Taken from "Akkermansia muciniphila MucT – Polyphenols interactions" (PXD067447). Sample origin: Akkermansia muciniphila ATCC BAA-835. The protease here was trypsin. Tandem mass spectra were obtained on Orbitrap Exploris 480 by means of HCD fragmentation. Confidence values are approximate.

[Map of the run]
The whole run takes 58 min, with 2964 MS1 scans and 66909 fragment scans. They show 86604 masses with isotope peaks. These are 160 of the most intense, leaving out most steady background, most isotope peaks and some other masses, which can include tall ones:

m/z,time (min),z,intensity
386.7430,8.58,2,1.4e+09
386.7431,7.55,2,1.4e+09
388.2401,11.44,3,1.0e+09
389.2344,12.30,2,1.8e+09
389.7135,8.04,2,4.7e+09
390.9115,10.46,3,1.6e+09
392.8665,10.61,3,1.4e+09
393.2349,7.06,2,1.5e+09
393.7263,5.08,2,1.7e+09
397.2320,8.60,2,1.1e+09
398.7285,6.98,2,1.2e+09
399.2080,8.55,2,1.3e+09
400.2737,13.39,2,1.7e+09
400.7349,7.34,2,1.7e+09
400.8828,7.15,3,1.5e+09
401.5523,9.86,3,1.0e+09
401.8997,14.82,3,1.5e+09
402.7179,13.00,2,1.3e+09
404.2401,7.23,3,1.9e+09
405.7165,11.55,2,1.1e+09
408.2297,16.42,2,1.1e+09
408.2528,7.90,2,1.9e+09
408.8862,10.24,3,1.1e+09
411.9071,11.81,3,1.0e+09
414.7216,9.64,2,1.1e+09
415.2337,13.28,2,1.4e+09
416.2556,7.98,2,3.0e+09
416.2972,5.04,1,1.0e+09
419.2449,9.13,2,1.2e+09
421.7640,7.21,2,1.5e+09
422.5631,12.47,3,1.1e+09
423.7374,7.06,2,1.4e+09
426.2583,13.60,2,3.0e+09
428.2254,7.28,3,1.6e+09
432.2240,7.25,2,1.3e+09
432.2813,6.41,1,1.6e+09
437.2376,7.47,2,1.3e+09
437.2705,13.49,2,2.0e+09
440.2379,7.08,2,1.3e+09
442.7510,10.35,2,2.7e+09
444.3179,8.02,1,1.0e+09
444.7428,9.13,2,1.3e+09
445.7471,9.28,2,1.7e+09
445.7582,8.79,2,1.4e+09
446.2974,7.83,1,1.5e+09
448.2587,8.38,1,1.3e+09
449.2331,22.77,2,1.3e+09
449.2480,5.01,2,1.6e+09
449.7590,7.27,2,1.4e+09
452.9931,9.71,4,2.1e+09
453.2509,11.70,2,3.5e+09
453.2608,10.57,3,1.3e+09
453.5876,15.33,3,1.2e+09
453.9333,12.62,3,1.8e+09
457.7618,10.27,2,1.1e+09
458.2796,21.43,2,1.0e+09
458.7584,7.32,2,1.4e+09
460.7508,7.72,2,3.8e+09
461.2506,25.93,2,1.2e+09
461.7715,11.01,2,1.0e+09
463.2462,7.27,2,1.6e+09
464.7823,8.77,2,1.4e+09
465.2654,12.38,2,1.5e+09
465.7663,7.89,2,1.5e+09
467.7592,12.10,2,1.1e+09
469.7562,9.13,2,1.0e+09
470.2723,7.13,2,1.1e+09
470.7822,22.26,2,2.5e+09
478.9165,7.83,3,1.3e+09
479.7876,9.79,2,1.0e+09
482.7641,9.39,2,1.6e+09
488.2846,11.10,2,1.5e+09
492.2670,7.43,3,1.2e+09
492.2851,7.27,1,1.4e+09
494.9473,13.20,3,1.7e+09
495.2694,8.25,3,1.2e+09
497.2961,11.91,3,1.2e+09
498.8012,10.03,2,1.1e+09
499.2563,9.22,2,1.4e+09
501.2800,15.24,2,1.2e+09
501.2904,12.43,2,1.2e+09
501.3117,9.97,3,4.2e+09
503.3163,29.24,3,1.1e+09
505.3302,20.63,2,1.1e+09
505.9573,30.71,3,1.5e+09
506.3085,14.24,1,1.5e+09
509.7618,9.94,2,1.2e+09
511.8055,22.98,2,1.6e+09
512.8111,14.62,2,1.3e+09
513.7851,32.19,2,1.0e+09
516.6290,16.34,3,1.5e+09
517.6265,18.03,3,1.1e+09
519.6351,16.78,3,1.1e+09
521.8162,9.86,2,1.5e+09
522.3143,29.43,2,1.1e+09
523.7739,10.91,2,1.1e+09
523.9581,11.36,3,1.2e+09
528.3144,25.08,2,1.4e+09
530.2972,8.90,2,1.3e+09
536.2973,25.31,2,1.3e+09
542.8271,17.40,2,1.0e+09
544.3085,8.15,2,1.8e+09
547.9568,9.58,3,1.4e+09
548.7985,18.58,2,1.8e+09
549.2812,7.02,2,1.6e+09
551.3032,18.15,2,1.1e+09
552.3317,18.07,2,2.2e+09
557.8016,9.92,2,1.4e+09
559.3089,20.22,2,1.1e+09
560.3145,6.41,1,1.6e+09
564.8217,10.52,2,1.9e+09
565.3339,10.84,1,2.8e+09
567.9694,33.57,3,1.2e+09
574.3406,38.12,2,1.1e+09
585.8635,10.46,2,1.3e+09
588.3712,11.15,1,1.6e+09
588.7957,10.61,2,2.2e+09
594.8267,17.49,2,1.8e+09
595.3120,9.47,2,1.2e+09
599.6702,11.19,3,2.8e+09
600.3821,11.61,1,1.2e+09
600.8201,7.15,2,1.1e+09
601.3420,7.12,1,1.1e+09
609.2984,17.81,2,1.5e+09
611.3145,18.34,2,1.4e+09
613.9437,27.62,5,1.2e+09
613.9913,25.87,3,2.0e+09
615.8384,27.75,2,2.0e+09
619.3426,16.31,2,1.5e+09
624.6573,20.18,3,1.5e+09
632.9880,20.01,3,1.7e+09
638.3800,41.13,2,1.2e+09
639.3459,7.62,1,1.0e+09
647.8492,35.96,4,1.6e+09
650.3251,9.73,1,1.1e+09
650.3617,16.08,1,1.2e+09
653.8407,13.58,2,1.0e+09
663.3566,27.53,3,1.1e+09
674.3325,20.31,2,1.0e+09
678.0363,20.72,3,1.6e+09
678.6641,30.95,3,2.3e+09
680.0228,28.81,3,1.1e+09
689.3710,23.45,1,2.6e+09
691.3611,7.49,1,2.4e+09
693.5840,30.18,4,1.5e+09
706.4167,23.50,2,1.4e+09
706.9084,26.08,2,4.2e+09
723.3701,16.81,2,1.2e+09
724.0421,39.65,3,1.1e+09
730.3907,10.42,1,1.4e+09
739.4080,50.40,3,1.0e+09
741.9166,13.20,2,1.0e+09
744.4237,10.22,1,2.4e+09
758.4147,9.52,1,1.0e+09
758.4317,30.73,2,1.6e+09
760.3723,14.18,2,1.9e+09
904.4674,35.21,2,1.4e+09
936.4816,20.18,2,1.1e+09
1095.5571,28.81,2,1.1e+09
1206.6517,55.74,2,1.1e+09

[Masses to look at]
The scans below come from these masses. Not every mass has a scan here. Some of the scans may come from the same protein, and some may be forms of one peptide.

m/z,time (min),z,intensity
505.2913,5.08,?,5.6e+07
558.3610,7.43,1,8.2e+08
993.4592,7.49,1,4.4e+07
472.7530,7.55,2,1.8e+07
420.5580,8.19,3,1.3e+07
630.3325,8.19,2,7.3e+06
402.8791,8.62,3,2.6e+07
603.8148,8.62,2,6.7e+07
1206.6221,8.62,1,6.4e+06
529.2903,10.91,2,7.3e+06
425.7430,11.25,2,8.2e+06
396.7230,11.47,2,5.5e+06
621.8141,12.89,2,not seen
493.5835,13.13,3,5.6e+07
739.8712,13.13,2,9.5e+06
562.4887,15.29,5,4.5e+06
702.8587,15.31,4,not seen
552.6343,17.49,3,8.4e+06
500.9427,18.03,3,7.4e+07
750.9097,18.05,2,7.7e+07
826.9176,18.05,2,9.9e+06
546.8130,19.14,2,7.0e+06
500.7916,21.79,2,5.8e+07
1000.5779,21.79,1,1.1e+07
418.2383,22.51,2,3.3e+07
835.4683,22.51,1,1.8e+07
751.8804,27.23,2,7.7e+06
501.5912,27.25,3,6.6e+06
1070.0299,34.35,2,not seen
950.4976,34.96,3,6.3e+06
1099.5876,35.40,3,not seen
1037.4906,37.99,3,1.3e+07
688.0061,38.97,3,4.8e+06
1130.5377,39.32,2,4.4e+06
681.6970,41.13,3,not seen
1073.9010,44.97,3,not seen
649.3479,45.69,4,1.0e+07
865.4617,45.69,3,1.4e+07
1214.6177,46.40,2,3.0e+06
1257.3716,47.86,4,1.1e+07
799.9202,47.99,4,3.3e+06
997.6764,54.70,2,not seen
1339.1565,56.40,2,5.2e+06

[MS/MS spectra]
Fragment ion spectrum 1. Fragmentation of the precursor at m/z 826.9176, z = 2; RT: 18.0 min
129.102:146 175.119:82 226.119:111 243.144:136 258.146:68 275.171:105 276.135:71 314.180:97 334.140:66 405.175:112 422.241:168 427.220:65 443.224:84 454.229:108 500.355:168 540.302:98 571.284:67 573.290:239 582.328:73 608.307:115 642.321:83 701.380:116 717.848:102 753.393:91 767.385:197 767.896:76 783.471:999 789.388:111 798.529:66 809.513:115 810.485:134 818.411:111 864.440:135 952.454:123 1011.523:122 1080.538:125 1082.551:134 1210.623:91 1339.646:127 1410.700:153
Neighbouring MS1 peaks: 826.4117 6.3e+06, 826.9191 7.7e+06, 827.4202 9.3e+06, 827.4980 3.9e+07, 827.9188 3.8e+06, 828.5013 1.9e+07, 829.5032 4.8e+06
Best candidate: no confident match

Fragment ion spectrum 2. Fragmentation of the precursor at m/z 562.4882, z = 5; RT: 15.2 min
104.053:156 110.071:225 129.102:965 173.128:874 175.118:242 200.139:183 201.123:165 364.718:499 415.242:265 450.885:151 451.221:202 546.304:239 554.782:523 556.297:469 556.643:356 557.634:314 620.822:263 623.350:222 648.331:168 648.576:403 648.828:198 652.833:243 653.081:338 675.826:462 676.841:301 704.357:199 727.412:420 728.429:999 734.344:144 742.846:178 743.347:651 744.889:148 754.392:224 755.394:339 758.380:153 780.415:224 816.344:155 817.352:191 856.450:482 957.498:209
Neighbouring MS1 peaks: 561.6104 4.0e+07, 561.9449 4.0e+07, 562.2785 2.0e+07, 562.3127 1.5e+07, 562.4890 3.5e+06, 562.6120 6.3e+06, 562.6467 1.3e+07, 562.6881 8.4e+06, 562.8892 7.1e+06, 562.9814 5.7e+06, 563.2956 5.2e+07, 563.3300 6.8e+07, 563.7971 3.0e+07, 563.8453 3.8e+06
Best candidate: SIELENGHLLSKHPGNCKFPHGHTR
Estimated confidence: toss-up
Alternative assignments: none
From: 6-carboxy-5,6,7,8-tetrahydropterin synthase (Amuc_2146, B2UPS6), if the peptide is right
Fragment ions:
173.128  a2+
743.347  b7+
675.826  y12++
175.118  y1+
110.071  immonium H
451.221  y12+++ iso1
704.357  y6+
201.123  b2+
450.885  y12+++
Probably mixed in: GVRVTVDETPDKIGAK, charge 3, m/z 562.31; its peaks: b7+ 727.412, y7+ 728.429, b8+ 856.450, b9+ 957.498

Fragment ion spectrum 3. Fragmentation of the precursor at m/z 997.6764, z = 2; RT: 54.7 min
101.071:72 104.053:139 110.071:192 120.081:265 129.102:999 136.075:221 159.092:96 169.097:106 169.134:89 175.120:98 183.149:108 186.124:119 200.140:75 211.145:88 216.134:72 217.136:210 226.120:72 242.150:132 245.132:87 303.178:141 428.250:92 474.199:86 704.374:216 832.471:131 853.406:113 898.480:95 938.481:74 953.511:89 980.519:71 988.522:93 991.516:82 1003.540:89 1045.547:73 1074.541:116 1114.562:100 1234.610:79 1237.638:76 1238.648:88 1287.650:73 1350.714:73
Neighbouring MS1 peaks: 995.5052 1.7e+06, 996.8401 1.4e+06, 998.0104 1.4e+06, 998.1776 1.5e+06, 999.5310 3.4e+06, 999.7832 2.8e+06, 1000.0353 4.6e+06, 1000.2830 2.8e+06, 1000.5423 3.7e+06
Best candidate: unknown

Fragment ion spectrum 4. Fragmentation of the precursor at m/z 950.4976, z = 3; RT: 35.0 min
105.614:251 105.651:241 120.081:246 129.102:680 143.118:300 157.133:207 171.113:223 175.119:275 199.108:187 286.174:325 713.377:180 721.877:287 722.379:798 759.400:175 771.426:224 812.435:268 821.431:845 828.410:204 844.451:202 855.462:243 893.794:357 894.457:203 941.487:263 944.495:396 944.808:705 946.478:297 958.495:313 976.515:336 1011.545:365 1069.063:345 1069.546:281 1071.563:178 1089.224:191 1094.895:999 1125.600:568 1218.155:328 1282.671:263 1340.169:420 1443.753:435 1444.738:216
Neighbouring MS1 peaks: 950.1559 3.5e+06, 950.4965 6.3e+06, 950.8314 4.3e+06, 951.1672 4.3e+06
Best candidate: AVDEGKLDKERYLNFLNLENEIAR
Estimated confidence: very likely
Alternative assignments: none
From: Small ribosomal subunit biogenesis GTPase RsgA (rsgA, B2UNU0)
Fragment ions:
1125.600  y18++
944.495  parent-H2O+++
1011.545  y16++
893.794  y22+++
1069.063  y17++
1218.155  y20++
958.495  y8+
143.118  a2+
175.119  y1+
1282.671  y21++
120.081  immonium F
171.113  b2+
828.410  b8+
844.451  y7+
713.377  b7+
759.400  b13++

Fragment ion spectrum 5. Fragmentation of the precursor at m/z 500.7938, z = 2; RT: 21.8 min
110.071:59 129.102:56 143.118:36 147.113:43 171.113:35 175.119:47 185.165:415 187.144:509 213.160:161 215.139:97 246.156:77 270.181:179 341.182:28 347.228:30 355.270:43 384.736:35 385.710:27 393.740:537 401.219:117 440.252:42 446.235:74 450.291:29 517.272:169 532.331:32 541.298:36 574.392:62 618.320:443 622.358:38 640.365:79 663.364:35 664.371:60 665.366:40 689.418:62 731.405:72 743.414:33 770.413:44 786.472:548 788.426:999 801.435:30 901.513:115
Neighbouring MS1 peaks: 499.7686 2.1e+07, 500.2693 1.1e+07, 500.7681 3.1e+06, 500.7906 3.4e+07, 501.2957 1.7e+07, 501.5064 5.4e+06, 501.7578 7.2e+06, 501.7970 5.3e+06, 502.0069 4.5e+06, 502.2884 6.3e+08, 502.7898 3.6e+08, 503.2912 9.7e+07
Best candidate: VLGLTAAEAR
Estimated confidence: near certain
Alternative assignments: none
From: Sel1 domain protein repeat-containing protein (Amuc_1976, B2UNS3)
Fragment ions:
788.426  y8+
187.144  internal LT-CO
618.320  y6+
185.165  a2+
270.181  b3+
517.272  y5+
213.160  b2+
901.513  y9+
215.139  internal LT
246.156  y2+
446.235  y4+
731.405  y7+
175.119  y1+
770.413  y8-H2O+
143.118  internal LG-CO
171.113  internal LG
385.710  y8-H2O++

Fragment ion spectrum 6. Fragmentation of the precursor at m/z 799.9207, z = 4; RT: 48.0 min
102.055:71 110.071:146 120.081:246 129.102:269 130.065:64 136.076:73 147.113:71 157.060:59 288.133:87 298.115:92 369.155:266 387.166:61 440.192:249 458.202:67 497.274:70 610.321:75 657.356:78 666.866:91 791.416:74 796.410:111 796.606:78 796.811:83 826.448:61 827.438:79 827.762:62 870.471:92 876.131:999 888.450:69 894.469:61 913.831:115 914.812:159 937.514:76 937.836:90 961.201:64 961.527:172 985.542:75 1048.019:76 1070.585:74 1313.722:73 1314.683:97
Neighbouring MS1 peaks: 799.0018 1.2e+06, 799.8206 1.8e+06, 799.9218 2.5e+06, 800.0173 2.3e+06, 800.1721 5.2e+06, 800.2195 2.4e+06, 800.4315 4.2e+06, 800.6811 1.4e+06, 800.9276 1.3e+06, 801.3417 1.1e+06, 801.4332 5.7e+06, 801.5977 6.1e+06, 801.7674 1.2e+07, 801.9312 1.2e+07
Best candidate: EWAAIPEFLGLKEAELHISDAVRAMGSKK
Estimated confidence: very likely
Alternative assignments: none
From: Sel1 domain protein repeat-containing protein (Amuc_1976, B2UNS3)
Fragment ions:
876.131  y24+++
129.102  y1-H2O+
369.155  b3-H2O+
440.192  b4-H2O+
120.081  immonium F
961.527  y27+++ iso1
110.071  immonium H
913.831  y25+++
298.115  b2-H2O+
288.133  a2+
657.356  y18+++
937.514  y26+++
985.542  y18++
1070.585  y20++
1313.722  y24++
147.113  y1+
102.055  a1+
458.202  b4+
961.201  y27+++
387.166  b3+

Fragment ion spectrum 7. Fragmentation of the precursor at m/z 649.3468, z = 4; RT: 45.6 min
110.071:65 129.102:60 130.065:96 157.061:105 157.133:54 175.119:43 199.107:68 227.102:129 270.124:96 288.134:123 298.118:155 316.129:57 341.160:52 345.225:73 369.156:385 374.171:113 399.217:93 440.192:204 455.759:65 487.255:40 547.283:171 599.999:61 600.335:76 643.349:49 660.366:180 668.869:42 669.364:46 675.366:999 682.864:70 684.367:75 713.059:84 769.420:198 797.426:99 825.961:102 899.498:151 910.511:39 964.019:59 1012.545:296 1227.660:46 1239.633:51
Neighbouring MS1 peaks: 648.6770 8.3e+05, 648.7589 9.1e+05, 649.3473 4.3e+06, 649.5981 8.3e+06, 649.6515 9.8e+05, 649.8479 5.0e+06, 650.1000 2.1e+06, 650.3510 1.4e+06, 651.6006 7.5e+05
Compared with scan 6, the neutral mass is about 602.30 Da lighter. Moved by the same mass, divided by the ion's charge: that scan's y20++ to 769.420 (y14++ here), y24+++ to 675.366 (y18+++ here), y25+++ to 713.059 (y19+++ here).
Best candidate: EWAAIPEFLGLKEAELHISDAVR
Estimated confidence: near certain
Alternative assignments: none
From: Sel1 domain protein repeat-containing protein (Amuc_1976, B2UNS3)
Fragment ions:
675.366  y18+++
369.156  b3-H2O+
1012.545  y18++
440.192  b4-H2O+
769.420  y14++
660.366  y6+
547.283  y5+
298.118  b2-H2O+
899.498  y16++
227.102  internal PE
288.134  a2+
374.171  internal PEF
825.961  y15++
797.426  y7+
399.217  y7++
713.059  y19+++
600.335  y16+++ iso1
684.367  y12++
345.225  y3+
199.107  internal PE-CO
110.071  immonium H
455.759  y8++
599.999  y16+++
964.019  y17++
316.129  b2+
1239.633  y11+
669.364  b12-H2O++
175.119  y1+
487.255  internal IPEF
910.511  y8+

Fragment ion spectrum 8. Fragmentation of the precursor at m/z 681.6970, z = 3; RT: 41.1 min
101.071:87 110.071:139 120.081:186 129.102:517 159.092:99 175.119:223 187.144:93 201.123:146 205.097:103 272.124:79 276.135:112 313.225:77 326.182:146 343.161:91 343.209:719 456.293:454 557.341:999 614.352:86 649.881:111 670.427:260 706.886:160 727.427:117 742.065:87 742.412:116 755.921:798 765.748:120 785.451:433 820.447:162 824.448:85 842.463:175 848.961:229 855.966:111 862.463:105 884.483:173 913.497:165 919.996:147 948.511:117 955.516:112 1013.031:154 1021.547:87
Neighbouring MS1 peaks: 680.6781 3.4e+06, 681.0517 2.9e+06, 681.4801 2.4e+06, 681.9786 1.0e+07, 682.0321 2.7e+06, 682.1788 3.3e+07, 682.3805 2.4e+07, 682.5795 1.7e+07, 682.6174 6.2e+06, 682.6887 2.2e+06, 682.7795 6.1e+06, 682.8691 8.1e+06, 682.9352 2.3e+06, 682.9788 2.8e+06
Best candidate: FGAAWPDAARVLGLTAAEAR
Estimated confidence: very likely
Alternative assignments: none
From: Sel1 domain protein repeat-containing protein (Amuc_1976, B2UNS3)
Fragment ions:
755.921  y15++
848.961  y16++
175.119  y1+
120.081  immonium F
884.483  y17++
919.996  y18++
948.511  y19++
276.135  b3+
649.881  y13++
205.097  b2+
159.092  immonium W
343.161  internal AAEA
272.124  internal AAE
Probably mixed in: KAITEALDAKLEEVQAQADKAAVAGVDLTLPAR, charge 5, m/z 681.98; its peaks: b3+ 313.225, y3+ 343.209, y4+ 456.293, y5+ 557.341, b6+ 614.352, y6+ 670.427, y7+ 785.451, b8+ 842.463, b9+ 913.497

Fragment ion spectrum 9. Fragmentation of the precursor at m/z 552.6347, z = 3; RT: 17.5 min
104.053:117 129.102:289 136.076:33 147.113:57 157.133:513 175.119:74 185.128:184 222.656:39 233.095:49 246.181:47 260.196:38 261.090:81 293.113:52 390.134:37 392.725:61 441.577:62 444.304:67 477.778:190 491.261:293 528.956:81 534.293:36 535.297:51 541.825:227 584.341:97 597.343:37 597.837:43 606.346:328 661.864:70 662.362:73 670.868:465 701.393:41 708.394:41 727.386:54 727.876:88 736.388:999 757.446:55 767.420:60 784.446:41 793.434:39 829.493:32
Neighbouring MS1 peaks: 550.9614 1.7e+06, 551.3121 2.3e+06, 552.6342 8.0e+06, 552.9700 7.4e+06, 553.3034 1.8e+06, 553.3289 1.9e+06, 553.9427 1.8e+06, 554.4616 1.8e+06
Best candidate: AIMEEKGLPQDRLR
Estimated confidence: near certain
Alternative assignments: none
From: Monogalactosyldiacylglycerol synthase (Amuc_0973, B2UQS0)
Fragment ions:
736.388  y12++
157.133  a2+
670.868  y11++
606.346  y10++
491.261  y12+++
541.825  y9++
477.778  y8++
185.128  b2+
104.053  immonium M
727.876  y12-NH3++
528.956  y13+++
261.090  internal ME
175.119  y1+
662.362  y11-H2O++ iso1
661.864  y11-H2O++
444.304  y3+
392.725  y6++
767.420  y6-NH3+
727.386  y12-H2O++
233.095  internal ME-CO
597.837  y10-NH3++
784.446  y6+
222.656  y3++
597.343  y10-H2O++
390.134  internal MEE

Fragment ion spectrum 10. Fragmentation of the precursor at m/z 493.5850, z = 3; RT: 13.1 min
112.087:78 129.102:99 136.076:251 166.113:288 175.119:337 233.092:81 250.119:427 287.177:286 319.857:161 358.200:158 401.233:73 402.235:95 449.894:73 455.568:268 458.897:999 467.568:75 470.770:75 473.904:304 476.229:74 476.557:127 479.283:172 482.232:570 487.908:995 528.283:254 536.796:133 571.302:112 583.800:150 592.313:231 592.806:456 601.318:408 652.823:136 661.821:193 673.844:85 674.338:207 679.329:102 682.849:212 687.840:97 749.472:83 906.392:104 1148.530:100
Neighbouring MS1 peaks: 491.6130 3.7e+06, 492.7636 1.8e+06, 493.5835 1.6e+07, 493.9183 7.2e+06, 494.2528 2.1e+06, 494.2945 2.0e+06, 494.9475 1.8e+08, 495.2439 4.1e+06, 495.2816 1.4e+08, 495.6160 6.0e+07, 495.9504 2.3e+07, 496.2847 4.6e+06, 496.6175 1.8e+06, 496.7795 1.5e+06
Best candidate: NYEDRVELERR
Estimated confidence: near certain
Alternative assignments: none
From: Small ribosomal subunit biogenesis GTPase RsgA (rsgA, B2UNU0)
Fragment ions:
487.908  parent-NH3+++
592.806  y9-NH3++
250.119  a2+
601.318  y9++
175.119  y1+
166.113  y2++
287.177  y4++
455.568  y10+++
528.283  y8-NH3++
136.076  immonium Y
592.313  y9-H2O++
682.849  y10++
674.338  y10-NH3++
479.283  y7++
358.200  y8+++
536.796  y8++
906.392  b7+
1148.530  b9+
673.844  y10-H2O++
112.087  immonium R-NH3
470.770  y7-NH3++
401.233  y6++

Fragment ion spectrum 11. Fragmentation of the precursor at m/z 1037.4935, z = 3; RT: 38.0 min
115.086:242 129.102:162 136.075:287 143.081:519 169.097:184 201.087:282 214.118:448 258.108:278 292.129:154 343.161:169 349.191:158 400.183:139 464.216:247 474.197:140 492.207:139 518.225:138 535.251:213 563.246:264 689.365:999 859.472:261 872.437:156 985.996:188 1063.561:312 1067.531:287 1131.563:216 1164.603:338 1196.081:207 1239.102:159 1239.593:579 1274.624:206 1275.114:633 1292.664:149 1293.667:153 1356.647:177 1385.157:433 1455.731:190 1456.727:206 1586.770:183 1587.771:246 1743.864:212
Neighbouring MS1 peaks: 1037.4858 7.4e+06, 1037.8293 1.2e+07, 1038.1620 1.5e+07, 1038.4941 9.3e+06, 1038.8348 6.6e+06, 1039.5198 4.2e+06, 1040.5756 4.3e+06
Best candidate: AAAEGYASEQYNLGVMYQTGFGLPKDMAK
Estimated confidence: near certain
Alternative assignments: none
From: Sel1 domain protein repeat-containing protein (Amuc_1976, B2UNS3)
Fragment ions:
689.365  y6+
143.081  b2+
214.118  b3+
1164.603  y11+
1063.561  y10+
136.075  immonium Y
201.087  internal AE
258.108  internal EQ
563.246  b6+
859.472  y8+
464.216  y4+
1587.771  y14+ iso1
115.086  a2+
535.251  a6+
1274.624  y23++
1456.727  y13+ iso1
1455.731  y13+
1586.770  y14+
343.161  b4+
129.102  y1-H2O+
1239.102  y22++
349.191  y3+
292.129  internal QY
1293.667  y12+ iso1
1292.664  y12+
400.183  b5+

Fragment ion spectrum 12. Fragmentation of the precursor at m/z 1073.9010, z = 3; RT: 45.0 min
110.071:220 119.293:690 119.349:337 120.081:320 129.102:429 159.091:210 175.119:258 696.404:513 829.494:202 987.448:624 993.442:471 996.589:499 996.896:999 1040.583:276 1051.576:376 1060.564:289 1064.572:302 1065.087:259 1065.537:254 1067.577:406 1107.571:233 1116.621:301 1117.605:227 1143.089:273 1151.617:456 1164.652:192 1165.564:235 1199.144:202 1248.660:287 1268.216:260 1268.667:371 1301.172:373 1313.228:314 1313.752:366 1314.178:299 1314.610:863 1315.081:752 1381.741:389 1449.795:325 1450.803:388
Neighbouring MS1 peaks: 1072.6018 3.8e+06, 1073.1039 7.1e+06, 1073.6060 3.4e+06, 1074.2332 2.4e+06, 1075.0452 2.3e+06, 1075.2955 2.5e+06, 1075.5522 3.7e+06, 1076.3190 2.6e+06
Best candidate: AGGATVHEVLAAARPMLVNFLLPGQEEGNTR via the M+1 peak
Estimated confidence: toss-up
Alternative assignments: none
From: Monogalactosyldiacylglycerol synthase (Amuc_0973, B2UQS0), if the peptide is right
Fragment ions:
987.448  y9+
1067.577  parent-H2O+++
1381.741  y25++
1051.576  b21-NH3++
120.081  immonium F
1116.621  b22++
1248.660  y23++
175.119  y1+
110.071  immonium H
1199.144  y22++

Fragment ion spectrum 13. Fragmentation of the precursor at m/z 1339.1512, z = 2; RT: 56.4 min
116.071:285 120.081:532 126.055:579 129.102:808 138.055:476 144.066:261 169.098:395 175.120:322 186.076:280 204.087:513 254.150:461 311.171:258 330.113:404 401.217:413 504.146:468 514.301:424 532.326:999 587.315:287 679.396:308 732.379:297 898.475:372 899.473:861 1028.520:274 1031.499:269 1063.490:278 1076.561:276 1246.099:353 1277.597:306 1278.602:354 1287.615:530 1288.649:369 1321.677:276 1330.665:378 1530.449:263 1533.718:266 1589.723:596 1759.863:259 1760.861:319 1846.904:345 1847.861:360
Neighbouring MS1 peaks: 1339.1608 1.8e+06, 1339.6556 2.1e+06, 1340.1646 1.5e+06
Best candidate: VSPGVFLMSGLGNMGAMEGYFPLFR
Estimated confidence: very likely
Alternative assignments: none
From: Sel1 domain protein repeat-containing protein (Amuc_1976, B2UNS3)
Fragment ions:
532.326  y4+
899.473  y7+
1589.723  y14+
120.081  immonium F
1287.615  y11+
254.150  internal PGV
514.301  internal PGVFL
401.217  internal PGVF
169.098  b2-H2O+
1330.665  parent-NH3++
1246.099  y23++
175.120  y1+
1760.861  y16+ iso1
679.396  y5+
587.315  b6+
1028.520  y8+
1759.863  y16+

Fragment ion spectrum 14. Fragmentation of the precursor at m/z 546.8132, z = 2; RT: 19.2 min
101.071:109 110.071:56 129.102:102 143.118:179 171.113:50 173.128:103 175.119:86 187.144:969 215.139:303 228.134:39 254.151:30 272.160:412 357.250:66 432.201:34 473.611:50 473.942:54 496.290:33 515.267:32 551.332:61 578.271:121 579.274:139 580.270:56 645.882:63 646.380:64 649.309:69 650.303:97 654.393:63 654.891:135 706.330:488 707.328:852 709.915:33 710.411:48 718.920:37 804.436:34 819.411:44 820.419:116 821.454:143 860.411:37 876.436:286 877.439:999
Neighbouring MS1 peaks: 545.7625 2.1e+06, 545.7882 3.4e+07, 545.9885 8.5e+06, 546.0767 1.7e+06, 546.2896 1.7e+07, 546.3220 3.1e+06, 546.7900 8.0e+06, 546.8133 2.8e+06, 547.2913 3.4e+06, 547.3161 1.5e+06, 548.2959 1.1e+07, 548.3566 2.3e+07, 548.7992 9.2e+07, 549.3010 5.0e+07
Best candidate: TGLNGVFKTR
Estimated confidence: very likely
Alternative assignments: none
From: Sel1 domain protein repeat-containing protein (Amuc_1976, B2UNS3)
Fragment ions:
272.160  b3+
821.454  y7+
175.119  y1+
551.332  y4+
804.436  y7-NH3+
496.290  y9++
254.151  b3-H2O+
Probably mixed in: TLGIGAGQMSR, charge 2, m/z 545.79; its peaks: b2+ 215.139, y5+ 578.271, y6+ 649.309, y7+ 706.330, y8+ 819.411, y9+ 876.436

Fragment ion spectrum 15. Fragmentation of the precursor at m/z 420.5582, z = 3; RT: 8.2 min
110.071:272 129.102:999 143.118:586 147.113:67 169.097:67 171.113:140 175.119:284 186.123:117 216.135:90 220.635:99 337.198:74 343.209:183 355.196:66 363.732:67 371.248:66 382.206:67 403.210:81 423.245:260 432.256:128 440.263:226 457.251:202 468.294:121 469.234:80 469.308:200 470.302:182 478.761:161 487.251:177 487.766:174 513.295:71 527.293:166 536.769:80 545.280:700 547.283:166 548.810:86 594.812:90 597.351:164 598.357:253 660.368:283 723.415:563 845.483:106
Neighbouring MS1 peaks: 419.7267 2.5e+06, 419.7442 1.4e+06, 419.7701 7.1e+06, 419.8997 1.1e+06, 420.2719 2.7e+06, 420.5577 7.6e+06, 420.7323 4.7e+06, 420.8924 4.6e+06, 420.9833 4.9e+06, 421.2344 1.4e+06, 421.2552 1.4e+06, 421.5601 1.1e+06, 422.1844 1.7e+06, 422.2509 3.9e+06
Compared with scan 4, the neutral mass is about 1589.82 Da lighter. Recurring here: scan 4's b2+ and y1+. Shifted by that mass, divided by the ion's charge: that scan's y20++ to 423.245 (y7++ here), y21++ to 487.766 (y8++ here).
Best candidate: AVDEGKLDKER
Estimated confidence: near certain
Alternative assignments: none
From: Small ribosomal subunit biogenesis GTPase RsgA (rsgA, B2UNU0)
Fragment ions:
545.280  y9++
143.118  a2+
175.119  y1+
660.368  y5+
423.245  y7++
487.766  y8++
547.283  y4+
478.761  b9++
171.113  b2+
432.256  y3+
845.483  y7+
594.812  y10++
536.769  y9-NH3++

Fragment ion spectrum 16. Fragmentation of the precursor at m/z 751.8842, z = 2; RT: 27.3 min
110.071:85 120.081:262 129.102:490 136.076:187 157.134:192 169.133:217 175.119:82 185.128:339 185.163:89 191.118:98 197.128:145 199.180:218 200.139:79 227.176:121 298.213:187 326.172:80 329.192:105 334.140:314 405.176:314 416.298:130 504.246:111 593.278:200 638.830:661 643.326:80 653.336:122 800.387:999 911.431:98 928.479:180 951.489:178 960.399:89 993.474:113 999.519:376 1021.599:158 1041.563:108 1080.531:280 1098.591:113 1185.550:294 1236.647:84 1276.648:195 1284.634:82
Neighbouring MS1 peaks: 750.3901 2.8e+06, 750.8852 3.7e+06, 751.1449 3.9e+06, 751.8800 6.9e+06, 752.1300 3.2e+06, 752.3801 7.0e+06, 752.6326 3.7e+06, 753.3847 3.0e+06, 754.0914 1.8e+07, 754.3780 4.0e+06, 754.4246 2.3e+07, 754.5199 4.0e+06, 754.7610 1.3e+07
Best candidate: AFDAVAKPGWMPGR
Estimated confidence: near certain
Alternative assignments: none
From: Small ribosomal subunit biogenesis GTPase RsgA (rsgA, B2UNU0)
Fragment ions:
800.387  y7+
999.519  y9+
334.140  b3+
405.176  b4+
120.081  immonium F
928.479  y8+
1098.591  y10+
504.246  b5+
329.192  y3+
191.118  a2+
175.119  y1+
Probably mixed in: ILPVEGTDFDLRK, charge 2, m/z 751.92; its peaks: b2+ 227.176, y3+ 416.298, y8+ 951.489, y9+ 1080.531, y11+ 1276.648

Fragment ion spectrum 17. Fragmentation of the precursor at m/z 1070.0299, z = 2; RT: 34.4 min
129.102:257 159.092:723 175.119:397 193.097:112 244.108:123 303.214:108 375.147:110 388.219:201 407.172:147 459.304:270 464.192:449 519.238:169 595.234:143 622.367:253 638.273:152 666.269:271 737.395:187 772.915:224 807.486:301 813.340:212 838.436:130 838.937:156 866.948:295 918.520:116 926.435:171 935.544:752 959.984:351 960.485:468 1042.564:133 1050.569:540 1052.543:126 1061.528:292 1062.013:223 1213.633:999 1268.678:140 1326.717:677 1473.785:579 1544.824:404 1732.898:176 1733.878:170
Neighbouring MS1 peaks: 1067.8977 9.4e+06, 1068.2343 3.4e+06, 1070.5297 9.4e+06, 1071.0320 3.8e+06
Best candidate: GYWGMAFLYDQGKYGVKR
Estimated confidence: near certain
Alternative assignments: none
From: Sel1 domain protein repeat-containing protein (Amuc_1976, B2UNS3)
Fragment ions:
1213.633  y10+
935.544  y8+
159.092  immonium W
1326.717  y11+
1473.785  y12+
1050.569  y9+
960.485  y16++ iso1
464.192  b4+
1544.824  y13+
175.119  y1+
959.984  y16++
807.486  y7+
866.948  y15++
666.269  b6+
459.304  y4+
622.367  y5+
772.915  y13++
813.340  b7+
737.395  y12++
1732.898  y15+
838.937  y14++ iso1
638.273  a6+
407.172  b3+
595.234  b5+
838.436  y14++
244.108  internal WG
918.520  y8-NH3+
193.097  a2+
375.147  internal WGM
303.214  y2+

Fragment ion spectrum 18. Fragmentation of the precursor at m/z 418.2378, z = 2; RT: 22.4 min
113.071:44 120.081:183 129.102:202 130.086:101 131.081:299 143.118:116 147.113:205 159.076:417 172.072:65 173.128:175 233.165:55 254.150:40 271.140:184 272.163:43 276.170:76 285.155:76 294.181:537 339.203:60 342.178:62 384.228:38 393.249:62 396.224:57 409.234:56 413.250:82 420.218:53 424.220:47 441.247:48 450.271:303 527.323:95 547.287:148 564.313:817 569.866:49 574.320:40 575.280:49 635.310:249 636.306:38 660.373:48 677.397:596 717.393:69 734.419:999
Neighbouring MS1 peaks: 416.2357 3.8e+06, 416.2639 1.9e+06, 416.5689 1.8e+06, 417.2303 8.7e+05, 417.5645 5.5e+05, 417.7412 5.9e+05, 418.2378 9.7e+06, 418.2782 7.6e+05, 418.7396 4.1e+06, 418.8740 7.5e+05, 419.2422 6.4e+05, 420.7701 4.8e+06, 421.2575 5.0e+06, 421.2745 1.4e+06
Relative to scan 14, this peptide measures about 257.15 Da lighter. Recurring here: scan 14's b3+. Shifted by that mass: that scan's y4+ to 294.181 (y2+ here), y7+ to 564.313 (y5+ here).
Best candidate: TGLNGVFK
Estimated confidence: near certain
Alternative assignments: none
From: Sel1 domain protein repeat-containing protein (Amuc_1976, B2UNS3)
Fragment ions:
734.419  y7+
564.313  y5+
677.397  y6+
294.181  y2+
159.076  b2+
450.271  y4+
131.081  a2+
147.113  y1+
129.102  y1-H2O+
271.140  internal NGV
120.081  immonium F
547.287  y5-NH3+
130.086  y1-NH3+
276.170  y2-H2O+
285.155  internal GLN
717.393  y7-NH3+
172.072  internal NG
393.249  y3+
342.178  internal GLNG
339.203  y6++
409.234  parent-H2O++
660.373  y6-NH3+
272.163  b3+
254.150  b3-H2O+

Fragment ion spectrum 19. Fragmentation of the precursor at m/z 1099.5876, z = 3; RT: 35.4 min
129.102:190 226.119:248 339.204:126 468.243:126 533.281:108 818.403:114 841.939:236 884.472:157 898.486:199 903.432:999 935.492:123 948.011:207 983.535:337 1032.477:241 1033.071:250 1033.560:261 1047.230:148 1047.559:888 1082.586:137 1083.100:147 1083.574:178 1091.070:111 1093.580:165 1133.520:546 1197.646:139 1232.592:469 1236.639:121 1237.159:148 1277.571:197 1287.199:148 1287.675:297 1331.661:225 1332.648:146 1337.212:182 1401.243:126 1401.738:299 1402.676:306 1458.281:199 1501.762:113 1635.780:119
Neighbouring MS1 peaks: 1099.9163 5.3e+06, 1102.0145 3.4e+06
Best candidate: KAPGKSSAEQVLGTNVDIVAVVTEPGTDFNPR
Estimated confidence: very likely
Alternative assignments: none
From: Small ribosomal subunit biogenesis GTPase RsgA (rsgA, B2UNU0)
Fragment ions:
903.432  y8+
1133.520  y10+
1232.592  y11+
983.535  b20++
1402.676  y13+
1033.071  b21++
226.119  internal APG
1032.477  y9+
841.939  b17++
1331.661  y12+
948.011  b19++
898.486  b18++
1083.574  b11+
1093.580  parent-H2O+++
1237.159  b25-H2O++
1197.646  b24++
1082.586  b22++
1236.639  b13-NH3+
1501.762  y14+
533.281  y4+

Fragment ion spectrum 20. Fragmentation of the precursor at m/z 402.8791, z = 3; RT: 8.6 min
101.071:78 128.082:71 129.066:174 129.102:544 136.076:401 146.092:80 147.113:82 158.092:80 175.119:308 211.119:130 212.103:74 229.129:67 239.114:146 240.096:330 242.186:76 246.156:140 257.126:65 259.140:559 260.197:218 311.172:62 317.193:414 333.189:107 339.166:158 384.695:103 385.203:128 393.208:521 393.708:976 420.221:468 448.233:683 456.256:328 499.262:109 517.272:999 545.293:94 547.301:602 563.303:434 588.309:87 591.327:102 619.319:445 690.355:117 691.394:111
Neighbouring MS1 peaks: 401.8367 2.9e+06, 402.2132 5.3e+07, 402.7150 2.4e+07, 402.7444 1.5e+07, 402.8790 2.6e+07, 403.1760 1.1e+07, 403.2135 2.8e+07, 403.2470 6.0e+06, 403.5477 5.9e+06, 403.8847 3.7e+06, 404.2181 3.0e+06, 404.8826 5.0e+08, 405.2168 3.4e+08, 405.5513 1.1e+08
Best candidate: KAGAAGYAPSASR
Estimated confidence: near certain
Alternative assignments: none
From: Sel1 domain protein repeat-containing protein (Amuc_1976, B2UNS3)
Fragment ions:
517.272  y5+
259.140  y5++
420.221  y4+
619.319  b7+
136.076  immonium Y
456.256  b6+
175.119  y1+
385.203  b9-H2O++
690.355  b8+
499.262  y5-H2O+
333.189  y3+
591.327  a7+
588.309  y6+
158.092  y1-NH3+
257.126  internal GAAG
311.172  b4-NH3+

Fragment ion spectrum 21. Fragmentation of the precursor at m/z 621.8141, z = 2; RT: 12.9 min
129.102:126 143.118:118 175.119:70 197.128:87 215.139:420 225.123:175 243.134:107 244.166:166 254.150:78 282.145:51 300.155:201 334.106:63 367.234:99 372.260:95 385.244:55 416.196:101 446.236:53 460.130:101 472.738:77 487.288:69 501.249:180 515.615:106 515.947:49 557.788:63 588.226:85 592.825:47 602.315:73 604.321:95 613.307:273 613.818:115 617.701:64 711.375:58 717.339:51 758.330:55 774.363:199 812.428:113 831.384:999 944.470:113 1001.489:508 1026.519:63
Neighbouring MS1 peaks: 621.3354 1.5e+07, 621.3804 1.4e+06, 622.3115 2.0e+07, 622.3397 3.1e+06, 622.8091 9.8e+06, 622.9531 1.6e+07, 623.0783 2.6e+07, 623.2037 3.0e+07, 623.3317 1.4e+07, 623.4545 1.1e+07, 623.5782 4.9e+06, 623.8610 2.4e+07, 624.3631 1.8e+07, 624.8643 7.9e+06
Best candidate: no peptide assigned

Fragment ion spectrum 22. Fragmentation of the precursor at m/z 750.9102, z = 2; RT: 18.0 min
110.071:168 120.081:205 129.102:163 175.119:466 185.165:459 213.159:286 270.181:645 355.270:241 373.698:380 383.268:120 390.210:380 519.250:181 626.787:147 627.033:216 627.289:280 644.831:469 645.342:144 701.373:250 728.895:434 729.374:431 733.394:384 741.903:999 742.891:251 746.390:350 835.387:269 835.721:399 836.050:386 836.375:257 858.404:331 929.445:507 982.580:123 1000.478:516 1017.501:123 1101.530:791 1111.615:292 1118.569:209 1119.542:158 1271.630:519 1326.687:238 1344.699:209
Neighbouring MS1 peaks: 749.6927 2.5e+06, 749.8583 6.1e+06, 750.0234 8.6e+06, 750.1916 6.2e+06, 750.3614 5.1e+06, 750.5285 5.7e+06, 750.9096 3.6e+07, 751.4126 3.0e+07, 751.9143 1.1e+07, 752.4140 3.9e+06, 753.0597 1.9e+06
Against scan 5, this peptide measures about 500.23 Da heavier. The peaks in common include scan 5's b2+, b3+ and y1+. Moved by the same mass: scan 5's y2+ to 746.390 (y6+ here), y5+ to 1017.501 (y9+ here), y6+ to 1118.569 (y10+ here).
Best candidate: VLGLTAAEAREQSR
Estimated confidence: near certain
Alternative assignments: none
From: Sel1 domain protein repeat-containing protein (Amuc_1976, B2UNS3)
Fragment ions:
741.903  parent-H2O++
1101.530  y10-NH3+
270.181  b3+
1271.630  y12-NH3+
1000.478  y9-NH3+
929.445  y8-NH3+
644.831  y12++
175.119  y1+
185.165  a2+
729.374  y6-NH3+
390.210  y3+
746.390  y6+
858.404  y7-NH3+
1111.615  b11+
213.159  b2+
701.373  y13++
355.270  a4+
1326.687  b13+
1118.569  y10+
519.250  y4+
982.580  b10+
1017.501  y9+
383.268  b4+

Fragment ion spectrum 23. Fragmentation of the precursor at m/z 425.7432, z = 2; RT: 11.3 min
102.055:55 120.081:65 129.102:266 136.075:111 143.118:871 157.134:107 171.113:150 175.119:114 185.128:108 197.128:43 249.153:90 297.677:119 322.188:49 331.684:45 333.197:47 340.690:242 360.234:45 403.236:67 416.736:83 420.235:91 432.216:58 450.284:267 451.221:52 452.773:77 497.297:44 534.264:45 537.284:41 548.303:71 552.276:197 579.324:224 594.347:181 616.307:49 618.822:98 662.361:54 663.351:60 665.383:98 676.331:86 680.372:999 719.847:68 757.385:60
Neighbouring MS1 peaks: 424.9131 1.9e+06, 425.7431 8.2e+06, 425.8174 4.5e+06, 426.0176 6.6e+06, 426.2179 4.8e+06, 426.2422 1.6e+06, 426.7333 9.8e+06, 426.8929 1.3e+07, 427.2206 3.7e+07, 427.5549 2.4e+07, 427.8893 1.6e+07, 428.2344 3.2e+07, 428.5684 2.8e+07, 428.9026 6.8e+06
Best candidate: GITEFRK
Estimated confidence: very likely
Alternative assignments: none
From: Small ribosomal subunit biogenesis GTPase RsgA (rsgA, B2UNU0)
Fragment ions:
680.372  y5+
143.118  a2+
450.284  y3+
129.102  y1-H2O+
340.690  y5++
579.324  y4+
171.113  b2+
416.736  parent-H2O++
120.081  immonium F
663.351  y5-NH3+
102.055  immonium E
662.361  y5-H2O+
534.264  internal TEFR
331.684  y5-H2O++

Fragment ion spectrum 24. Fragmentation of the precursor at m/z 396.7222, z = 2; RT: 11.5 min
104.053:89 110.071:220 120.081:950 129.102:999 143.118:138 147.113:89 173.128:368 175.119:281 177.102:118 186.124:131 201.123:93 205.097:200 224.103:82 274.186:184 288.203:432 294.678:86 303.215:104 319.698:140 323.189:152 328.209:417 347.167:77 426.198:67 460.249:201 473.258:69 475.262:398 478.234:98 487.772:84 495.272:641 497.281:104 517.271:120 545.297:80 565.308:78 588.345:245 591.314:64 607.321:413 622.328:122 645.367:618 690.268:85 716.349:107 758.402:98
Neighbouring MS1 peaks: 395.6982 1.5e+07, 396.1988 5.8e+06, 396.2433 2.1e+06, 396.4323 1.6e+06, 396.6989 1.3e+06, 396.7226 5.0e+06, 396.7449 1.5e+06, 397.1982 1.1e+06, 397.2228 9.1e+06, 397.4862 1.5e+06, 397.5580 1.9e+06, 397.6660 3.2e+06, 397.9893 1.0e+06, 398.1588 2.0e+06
Best candidate: FGLGDRK
Estimated confidence: very likely
Alternative assignments: none
From: ErfK/YbiS/YcfS/YnhG family protein (Amuc_1765, B2UMM7)
Fragment ions:
129.102  y1-H2O+
120.081  immonium F
645.367  y6+
475.262  y4+
588.345  y5+
205.097  b2+
323.189  y6++
177.102  a2+
303.215  y2+
147.113  y1+
294.678  y5++

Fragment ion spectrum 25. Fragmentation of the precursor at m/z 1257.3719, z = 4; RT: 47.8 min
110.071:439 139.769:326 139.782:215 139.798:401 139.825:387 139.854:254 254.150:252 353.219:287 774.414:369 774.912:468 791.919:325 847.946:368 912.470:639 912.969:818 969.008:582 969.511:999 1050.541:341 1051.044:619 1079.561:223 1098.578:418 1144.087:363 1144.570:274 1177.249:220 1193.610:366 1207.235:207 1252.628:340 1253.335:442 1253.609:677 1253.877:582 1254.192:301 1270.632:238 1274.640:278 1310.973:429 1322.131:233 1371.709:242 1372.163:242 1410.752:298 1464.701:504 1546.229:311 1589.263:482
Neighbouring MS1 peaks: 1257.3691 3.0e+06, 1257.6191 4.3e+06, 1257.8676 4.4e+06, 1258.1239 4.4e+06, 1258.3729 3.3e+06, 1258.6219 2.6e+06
Best candidate: unassigned

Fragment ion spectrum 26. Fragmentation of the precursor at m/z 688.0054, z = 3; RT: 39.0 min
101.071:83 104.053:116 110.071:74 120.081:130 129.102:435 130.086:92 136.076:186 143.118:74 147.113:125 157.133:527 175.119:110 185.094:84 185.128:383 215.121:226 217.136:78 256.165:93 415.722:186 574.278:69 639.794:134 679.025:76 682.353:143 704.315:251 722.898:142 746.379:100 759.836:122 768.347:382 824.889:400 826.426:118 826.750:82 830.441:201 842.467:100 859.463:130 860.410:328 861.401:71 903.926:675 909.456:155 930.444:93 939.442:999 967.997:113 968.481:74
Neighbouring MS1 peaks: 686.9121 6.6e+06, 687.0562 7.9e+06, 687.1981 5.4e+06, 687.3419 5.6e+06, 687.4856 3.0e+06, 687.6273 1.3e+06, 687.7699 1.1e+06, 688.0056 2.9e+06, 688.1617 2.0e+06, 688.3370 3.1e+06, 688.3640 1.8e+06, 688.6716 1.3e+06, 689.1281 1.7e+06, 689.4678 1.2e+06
Best candidate: ALASALQEMMADGGAQWRR
Estimated confidence: near certain
Alternative assignments: none
From: Monogalactosyldiacylglycerol synthase (Amuc_0973, B2UQS0)
Fragment ions:
939.442  y17++
903.926  y16++
157.133  a2+
824.889  y14++
185.128  b2+
768.347  y13++
860.410  y15++
704.315  y12++
830.441  y7+
415.722  y7++
639.794  y11++
759.836  y13-NH3++
104.053  immonium M
175.119  y1+
930.444  y17-H2O++
256.165  b3+
101.071  immonium Q
574.278  y10++

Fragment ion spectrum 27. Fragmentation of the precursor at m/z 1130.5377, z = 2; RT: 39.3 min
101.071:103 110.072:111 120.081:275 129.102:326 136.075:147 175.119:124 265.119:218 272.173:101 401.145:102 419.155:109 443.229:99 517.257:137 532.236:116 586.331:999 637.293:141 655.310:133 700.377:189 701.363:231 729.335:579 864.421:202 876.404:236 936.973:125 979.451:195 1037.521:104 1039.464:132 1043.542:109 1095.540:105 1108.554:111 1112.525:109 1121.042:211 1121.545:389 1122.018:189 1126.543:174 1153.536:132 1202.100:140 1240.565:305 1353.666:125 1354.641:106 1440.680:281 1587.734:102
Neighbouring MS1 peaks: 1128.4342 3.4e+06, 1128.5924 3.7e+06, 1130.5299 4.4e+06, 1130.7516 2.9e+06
Best candidate: QSIGGQTFSLNFDYDPSGGLR via the M+1 peak
Estimated confidence: near certain
Alternative assignments: none
From: Sel1 domain protein repeat-containing protein (Amuc_1976, B2UNS3)
Fragment ions:
586.331  y6+
1121.545  parent-NH3++
1240.565  y11+
1440.680  y13+
120.081  immonium F
701.363  y7+
1121.042  parent-H2O++
864.421  y8+
979.451  y9+
136.075  immonium Y
655.310  b7-NH3+
1353.666  y12+
175.119  y1+
101.071  a1+
1587.734  y14+
443.229  b5+

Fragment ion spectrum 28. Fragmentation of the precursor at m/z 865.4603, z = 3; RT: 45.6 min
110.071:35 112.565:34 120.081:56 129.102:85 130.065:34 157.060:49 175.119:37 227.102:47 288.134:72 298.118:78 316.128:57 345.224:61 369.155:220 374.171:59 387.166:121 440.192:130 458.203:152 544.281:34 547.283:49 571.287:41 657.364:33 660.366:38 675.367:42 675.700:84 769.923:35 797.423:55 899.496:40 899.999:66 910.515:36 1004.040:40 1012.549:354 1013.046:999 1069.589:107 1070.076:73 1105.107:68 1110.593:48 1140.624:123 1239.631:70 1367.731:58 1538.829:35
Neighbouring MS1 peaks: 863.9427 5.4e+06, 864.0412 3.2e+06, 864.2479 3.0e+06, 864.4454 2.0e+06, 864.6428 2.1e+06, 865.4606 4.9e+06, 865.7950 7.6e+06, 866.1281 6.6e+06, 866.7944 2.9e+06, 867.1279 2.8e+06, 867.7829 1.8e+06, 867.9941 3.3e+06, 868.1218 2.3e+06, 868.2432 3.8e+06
The same neutral mass as scan 7, in a different charge state and at about the same time. Recurring here: that scan's y3+, y5+, y6+, y7+, y8+, y11+, y16++ and y18++.
Best candidate: EWAAIPEFLGLKEAELHISDAVR
Estimated confidence: near certain
Alternative assignments: none
From: Sel1 domain protein repeat-containing protein (Amuc_1976, B2UNS3)
Fragment ions:
1012.549  y18++
369.155  b3-H2O+
458.203  b4+
440.192  b4-H2O+
387.166  b3+
298.118  b2-H2O+
288.134  a2+
1239.631  y11+
899.999  y16++ iso1
345.224  y3+
374.171  internal PEF
1367.731  y12+
316.128  b2+
120.081  immonium F
797.423  y7+
547.283  y5+
1110.593  y10+
227.102  internal PE
675.367  y12-H2O++
571.287  b5+
899.496  y16++
660.366  y6+
175.119  y1+
910.515  y8+
110.071  immonium H
657.364  internal PEFLGL

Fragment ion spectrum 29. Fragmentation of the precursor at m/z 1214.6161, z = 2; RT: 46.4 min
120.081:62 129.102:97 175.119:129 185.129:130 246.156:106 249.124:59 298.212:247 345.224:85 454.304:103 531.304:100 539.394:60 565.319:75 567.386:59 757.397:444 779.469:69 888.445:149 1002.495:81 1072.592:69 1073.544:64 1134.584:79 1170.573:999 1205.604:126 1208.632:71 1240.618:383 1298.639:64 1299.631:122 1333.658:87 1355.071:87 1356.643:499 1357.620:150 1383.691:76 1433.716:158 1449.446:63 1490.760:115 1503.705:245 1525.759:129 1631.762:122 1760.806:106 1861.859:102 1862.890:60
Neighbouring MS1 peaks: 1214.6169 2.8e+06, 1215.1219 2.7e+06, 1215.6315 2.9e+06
Best candidate: ALLVGLTEQFGEPANMPEWVAR
Estimated confidence: near certain
Alternative assignments: none
From: Sel1 domain protein repeat-containing protein (Amuc_1976, B2UNS3)
Fragment ions:
1170.573  y10+
1356.643  y12+
757.397  y6+
298.212  b3+
1503.705  y13+
888.445  y7+
185.129  b2+
175.119  y1+
1205.604  parent-H2O++
1299.631  y11+
1631.762  y14+
246.156  y2+
1760.806  y15+
454.304  b5+
1861.859  y16+
531.304  y4+
345.224  y3+
1002.495  y8+
1072.592  b10+
779.469  b8-H2O+
120.081  immonium F
539.394  a6+
567.386  b6+

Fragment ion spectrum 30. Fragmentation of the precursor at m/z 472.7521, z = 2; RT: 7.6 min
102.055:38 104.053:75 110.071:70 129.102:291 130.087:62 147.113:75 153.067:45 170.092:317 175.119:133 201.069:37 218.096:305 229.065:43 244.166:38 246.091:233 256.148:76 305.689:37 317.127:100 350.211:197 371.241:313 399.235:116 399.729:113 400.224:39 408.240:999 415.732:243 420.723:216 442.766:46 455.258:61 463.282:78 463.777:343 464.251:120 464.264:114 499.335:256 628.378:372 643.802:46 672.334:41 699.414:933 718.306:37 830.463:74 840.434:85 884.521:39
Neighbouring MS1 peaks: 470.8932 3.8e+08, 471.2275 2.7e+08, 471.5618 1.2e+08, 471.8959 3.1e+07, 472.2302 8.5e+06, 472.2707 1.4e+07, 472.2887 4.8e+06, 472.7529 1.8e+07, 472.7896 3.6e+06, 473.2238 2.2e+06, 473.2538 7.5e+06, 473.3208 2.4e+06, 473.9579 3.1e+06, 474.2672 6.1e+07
Best candidate: NMAEKPVR
Estimated confidence: near certain
Alternative assignments: none
From: Monogalactosyldiacylglycerol synthase (Amuc_0973, B2UQS0)
Fragment ions:
699.414  y6+
628.378  y5+
371.241  y3+
218.096  a2+
499.335  y4+
415.732  y7++
246.091  b2+
350.211  y6++
175.119  y1+
317.127  b3+
104.053  immonium M
830.463  y7+
229.065  b2-NH3+
102.055  immonium E
305.689  y5-H2O++

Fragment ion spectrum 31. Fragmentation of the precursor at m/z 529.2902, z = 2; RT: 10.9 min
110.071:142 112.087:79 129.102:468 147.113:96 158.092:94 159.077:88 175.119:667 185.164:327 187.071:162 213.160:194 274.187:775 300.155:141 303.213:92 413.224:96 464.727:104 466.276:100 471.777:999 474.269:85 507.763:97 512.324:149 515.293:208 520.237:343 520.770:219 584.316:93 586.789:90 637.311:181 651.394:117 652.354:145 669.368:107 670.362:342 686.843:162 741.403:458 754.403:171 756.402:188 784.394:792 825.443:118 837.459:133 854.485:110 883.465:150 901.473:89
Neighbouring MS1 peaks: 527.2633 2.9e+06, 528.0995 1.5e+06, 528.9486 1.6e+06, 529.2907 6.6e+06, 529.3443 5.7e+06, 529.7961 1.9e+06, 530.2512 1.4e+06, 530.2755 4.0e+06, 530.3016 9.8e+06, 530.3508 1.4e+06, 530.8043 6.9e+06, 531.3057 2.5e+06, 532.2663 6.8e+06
Best candidate: DALAGRAEVR
Estimated confidence: near certain
Alternative assignments: none
From: Monogalactosyldiacylglycerol synthase (Amuc_0973, B2UQS0)
Fragment ions:
471.777  y9++
784.394  b8+
274.187  y2+
175.119  y1+
741.403  y7-NH3+
670.362  y6-NH3+
756.402  a8+
187.071  b2+
883.465  b9+
300.155  b3+
854.485  y8-NH3+
158.092  y1-NH3+
584.316  b6+
159.077  a2+
474.269  y4+
112.087  immonium R-NH3

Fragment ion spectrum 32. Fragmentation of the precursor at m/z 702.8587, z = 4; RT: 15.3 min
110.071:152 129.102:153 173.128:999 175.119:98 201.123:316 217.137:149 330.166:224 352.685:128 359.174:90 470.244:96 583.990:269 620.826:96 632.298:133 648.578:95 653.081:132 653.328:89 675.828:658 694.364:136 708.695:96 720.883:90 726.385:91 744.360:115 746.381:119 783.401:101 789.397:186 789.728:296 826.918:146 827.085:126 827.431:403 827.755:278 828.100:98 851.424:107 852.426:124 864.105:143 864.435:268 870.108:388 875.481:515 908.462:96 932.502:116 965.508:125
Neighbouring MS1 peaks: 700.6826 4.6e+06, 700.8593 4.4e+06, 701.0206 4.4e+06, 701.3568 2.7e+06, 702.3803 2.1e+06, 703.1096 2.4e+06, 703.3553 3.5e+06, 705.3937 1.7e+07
Best candidate: SIELENGHLLSKHPGNCKFPHGHTR
Estimated confidence: very likely
Alternative assignments: none
From: 6-carboxy-5,6,7,8-tetrahydropterin synthase (Amuc_2146, B2UPS6)
Fragment ions:
173.128  a2+
675.828  y12++
870.108  y23+++
201.123  b2+
789.728  y21+++ iso1
330.166  b3+
789.397  y21+++
110.071  immonium H
352.685  y6++
827.085  y22+++
746.381  y20+++
744.360  y13++
851.424  y7+
175.119  y1+
908.462  y16++
470.244  y4+
720.883  b13-H2O++
653.328  b18+++

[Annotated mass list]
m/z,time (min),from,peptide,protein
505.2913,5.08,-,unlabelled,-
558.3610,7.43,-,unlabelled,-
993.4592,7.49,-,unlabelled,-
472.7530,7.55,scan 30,NMAEKPVR,Monogalactosyldiacylglycerol synthase (B2UQS0)
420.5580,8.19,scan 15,AVDEGKLDKER,rsgA
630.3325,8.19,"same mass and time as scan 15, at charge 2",AVDEGKLDKER,rsgA
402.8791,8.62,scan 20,KAGAAGYAPSASR,Sel1 domain protein repeat-containing protein (B2UNS3)
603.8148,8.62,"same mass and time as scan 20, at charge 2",KAGAAGYAPSASR,Sel1 domain protein repeat-containing protein (B2UNS3)
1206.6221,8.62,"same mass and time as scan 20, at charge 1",KAGAAGYAPSASR,Sel1 domain protein repeat-containing protein (B2UNS3)
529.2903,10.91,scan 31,DALAGRAEVR,Monogalactosyldiacylglycerol synthase (B2UQS0)
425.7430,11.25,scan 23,GITEFRK,rsgA
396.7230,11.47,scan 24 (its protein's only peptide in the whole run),FGLGDRK,ErfK/YbiS/YcfS/YnhG family protein (B2UMM7) (rests on one peptide)
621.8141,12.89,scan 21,unlabelled,-
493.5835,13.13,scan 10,NYEDRVELERR,rsgA
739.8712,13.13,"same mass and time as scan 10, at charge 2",NYEDRVELERR,rsgA
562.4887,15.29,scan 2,SIELENGHLLSKHPGNCKFPHGHTR (uncertain),"6-carboxy-5,6,7,8-tetrahydropterin synthase (B2UPS6), if the peptide is right"
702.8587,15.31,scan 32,SIELENGHLLSKHPGNCKFPHGHTR,"6-carboxy-5,6,7,8-tetrahydropterin synthase (B2UPS6)"
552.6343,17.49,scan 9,AIMEEKGLPQDRLR,Monogalactosyldiacylglycerol synthase (B2UQS0)
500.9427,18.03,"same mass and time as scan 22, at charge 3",VLGLTAAEAREQSR,Sel1 domain protein repeat-containing protein (B2UNS3)
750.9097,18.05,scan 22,VLGLTAAEAREQSR,Sel1 domain protein repeat-containing protein (B2UNS3)
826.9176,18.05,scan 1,unlabelled,-
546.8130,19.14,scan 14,TGLNGVFKTR,Sel1 domain protein repeat-containing protein (B2UNS3)
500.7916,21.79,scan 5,VLGLTAAEAR,Sel1 domain protein repeat-containing protein (B2UNS3)
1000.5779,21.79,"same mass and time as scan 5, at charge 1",VLGLTAAEAR,Sel1 domain protein repeat-containing protein (B2UNS3)
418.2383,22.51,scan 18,TGLNGVFK,Sel1 domain protein repeat-containing protein (B2UNS3)
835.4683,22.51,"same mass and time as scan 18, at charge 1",TGLNGVFK,Sel1 domain protein repeat-containing protein (B2UNS3)
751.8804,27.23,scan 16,AFDAVAKPGWMPGR,rsgA
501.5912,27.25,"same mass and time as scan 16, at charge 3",AFDAVAKPGWMPGR,rsgA
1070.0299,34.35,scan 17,GYWGMAFLYDQGKYGVKR,Sel1 domain protein repeat-containing protein (B2UNS3)
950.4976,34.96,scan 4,AVDEGKLDKERYLNFLNLENEIAR,rsgA
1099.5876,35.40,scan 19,KAPGKSSAEQVLGTNVDIVAVVTEPGTDFNPR,rsgA
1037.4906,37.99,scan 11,AAAEGYASEQYNLGVMYQTGFGLPKDMAK,Sel1 domain protein repeat-containing protein (B2UNS3)
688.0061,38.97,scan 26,ALASALQEMMADGGAQWRR,Monogalactosyldiacylglycerol synthase (B2UQS0)
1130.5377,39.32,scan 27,QSIGGQTFSLNFDYDPSGGLR via the M+1 peak,Sel1 domain protein repeat-containing protein (B2UNS3)
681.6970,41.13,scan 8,FGAAWPDAARVLGLTAAEAR,Sel1 domain protein repeat-containing protein (B2UNS3)
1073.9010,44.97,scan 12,AGGATVHEVLAAARPMLVNFLLPGQEEGNTR via the M+1 peak (uncertain),"Monogalactosyldiacylglycerol synthase (B2UQS0), if the peptide is right"
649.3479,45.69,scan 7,EWAAIPEFLGLKEAELHISDAVR,Sel1 domain protein repeat-containing protein (B2UNS3)
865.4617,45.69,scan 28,EWAAIPEFLGLKEAELHISDAVR,Sel1 domain protein repeat-containing protein (B2UNS3)
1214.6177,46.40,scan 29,ALLVGLTEQFGEPANMPEWVAR,Sel1 domain protein repeat-containing protein (B2UNS3)
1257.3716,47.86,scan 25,unlabelled,-
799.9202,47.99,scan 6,EWAAIPEFLGLKEAELHISDAVRAMGSKK,Sel1 domain protein repeat-containing protein (B2UNS3)
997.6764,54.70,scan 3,unlabelled,-
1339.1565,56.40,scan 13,VSPGVFLMSGLGNMGAMEGYFPLFR,Sel1 domain protein repeat-containing protein (B2UNS3)

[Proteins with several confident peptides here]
- Scans 4, 10, 15, 16, 19 and 23: 6 peptides of Small ribosomal subunit biogenesis GTPase RsgA (rsgA, B2UNU0). These scans cover residues 17-30, 100-131, 188-194, 305-328 and 354-364 of its 373 residues.
- Scans 5, 6, 7, 8, 11, 13, 14, 17, 18, 20, 22, 27, 28 and 29: 13 peptides of Sel1 domain protein repeat-containing protein (Amuc_1976, B2UNS3). These scans cover residues 57-87, 112-133, 149-173, 194-222, 241-258, 269-305 and 310-338 of its 362 residues.
- Scans 9, 26, 30 and 31: 4 peptides of Monogalactosyldiacylglycerol synthase (Amuc_0973, B2UQS0). These scans cover residues 29-38, 80-87, 163-176 and 327-345 of its 375 residues. Scan 12 may belong here too.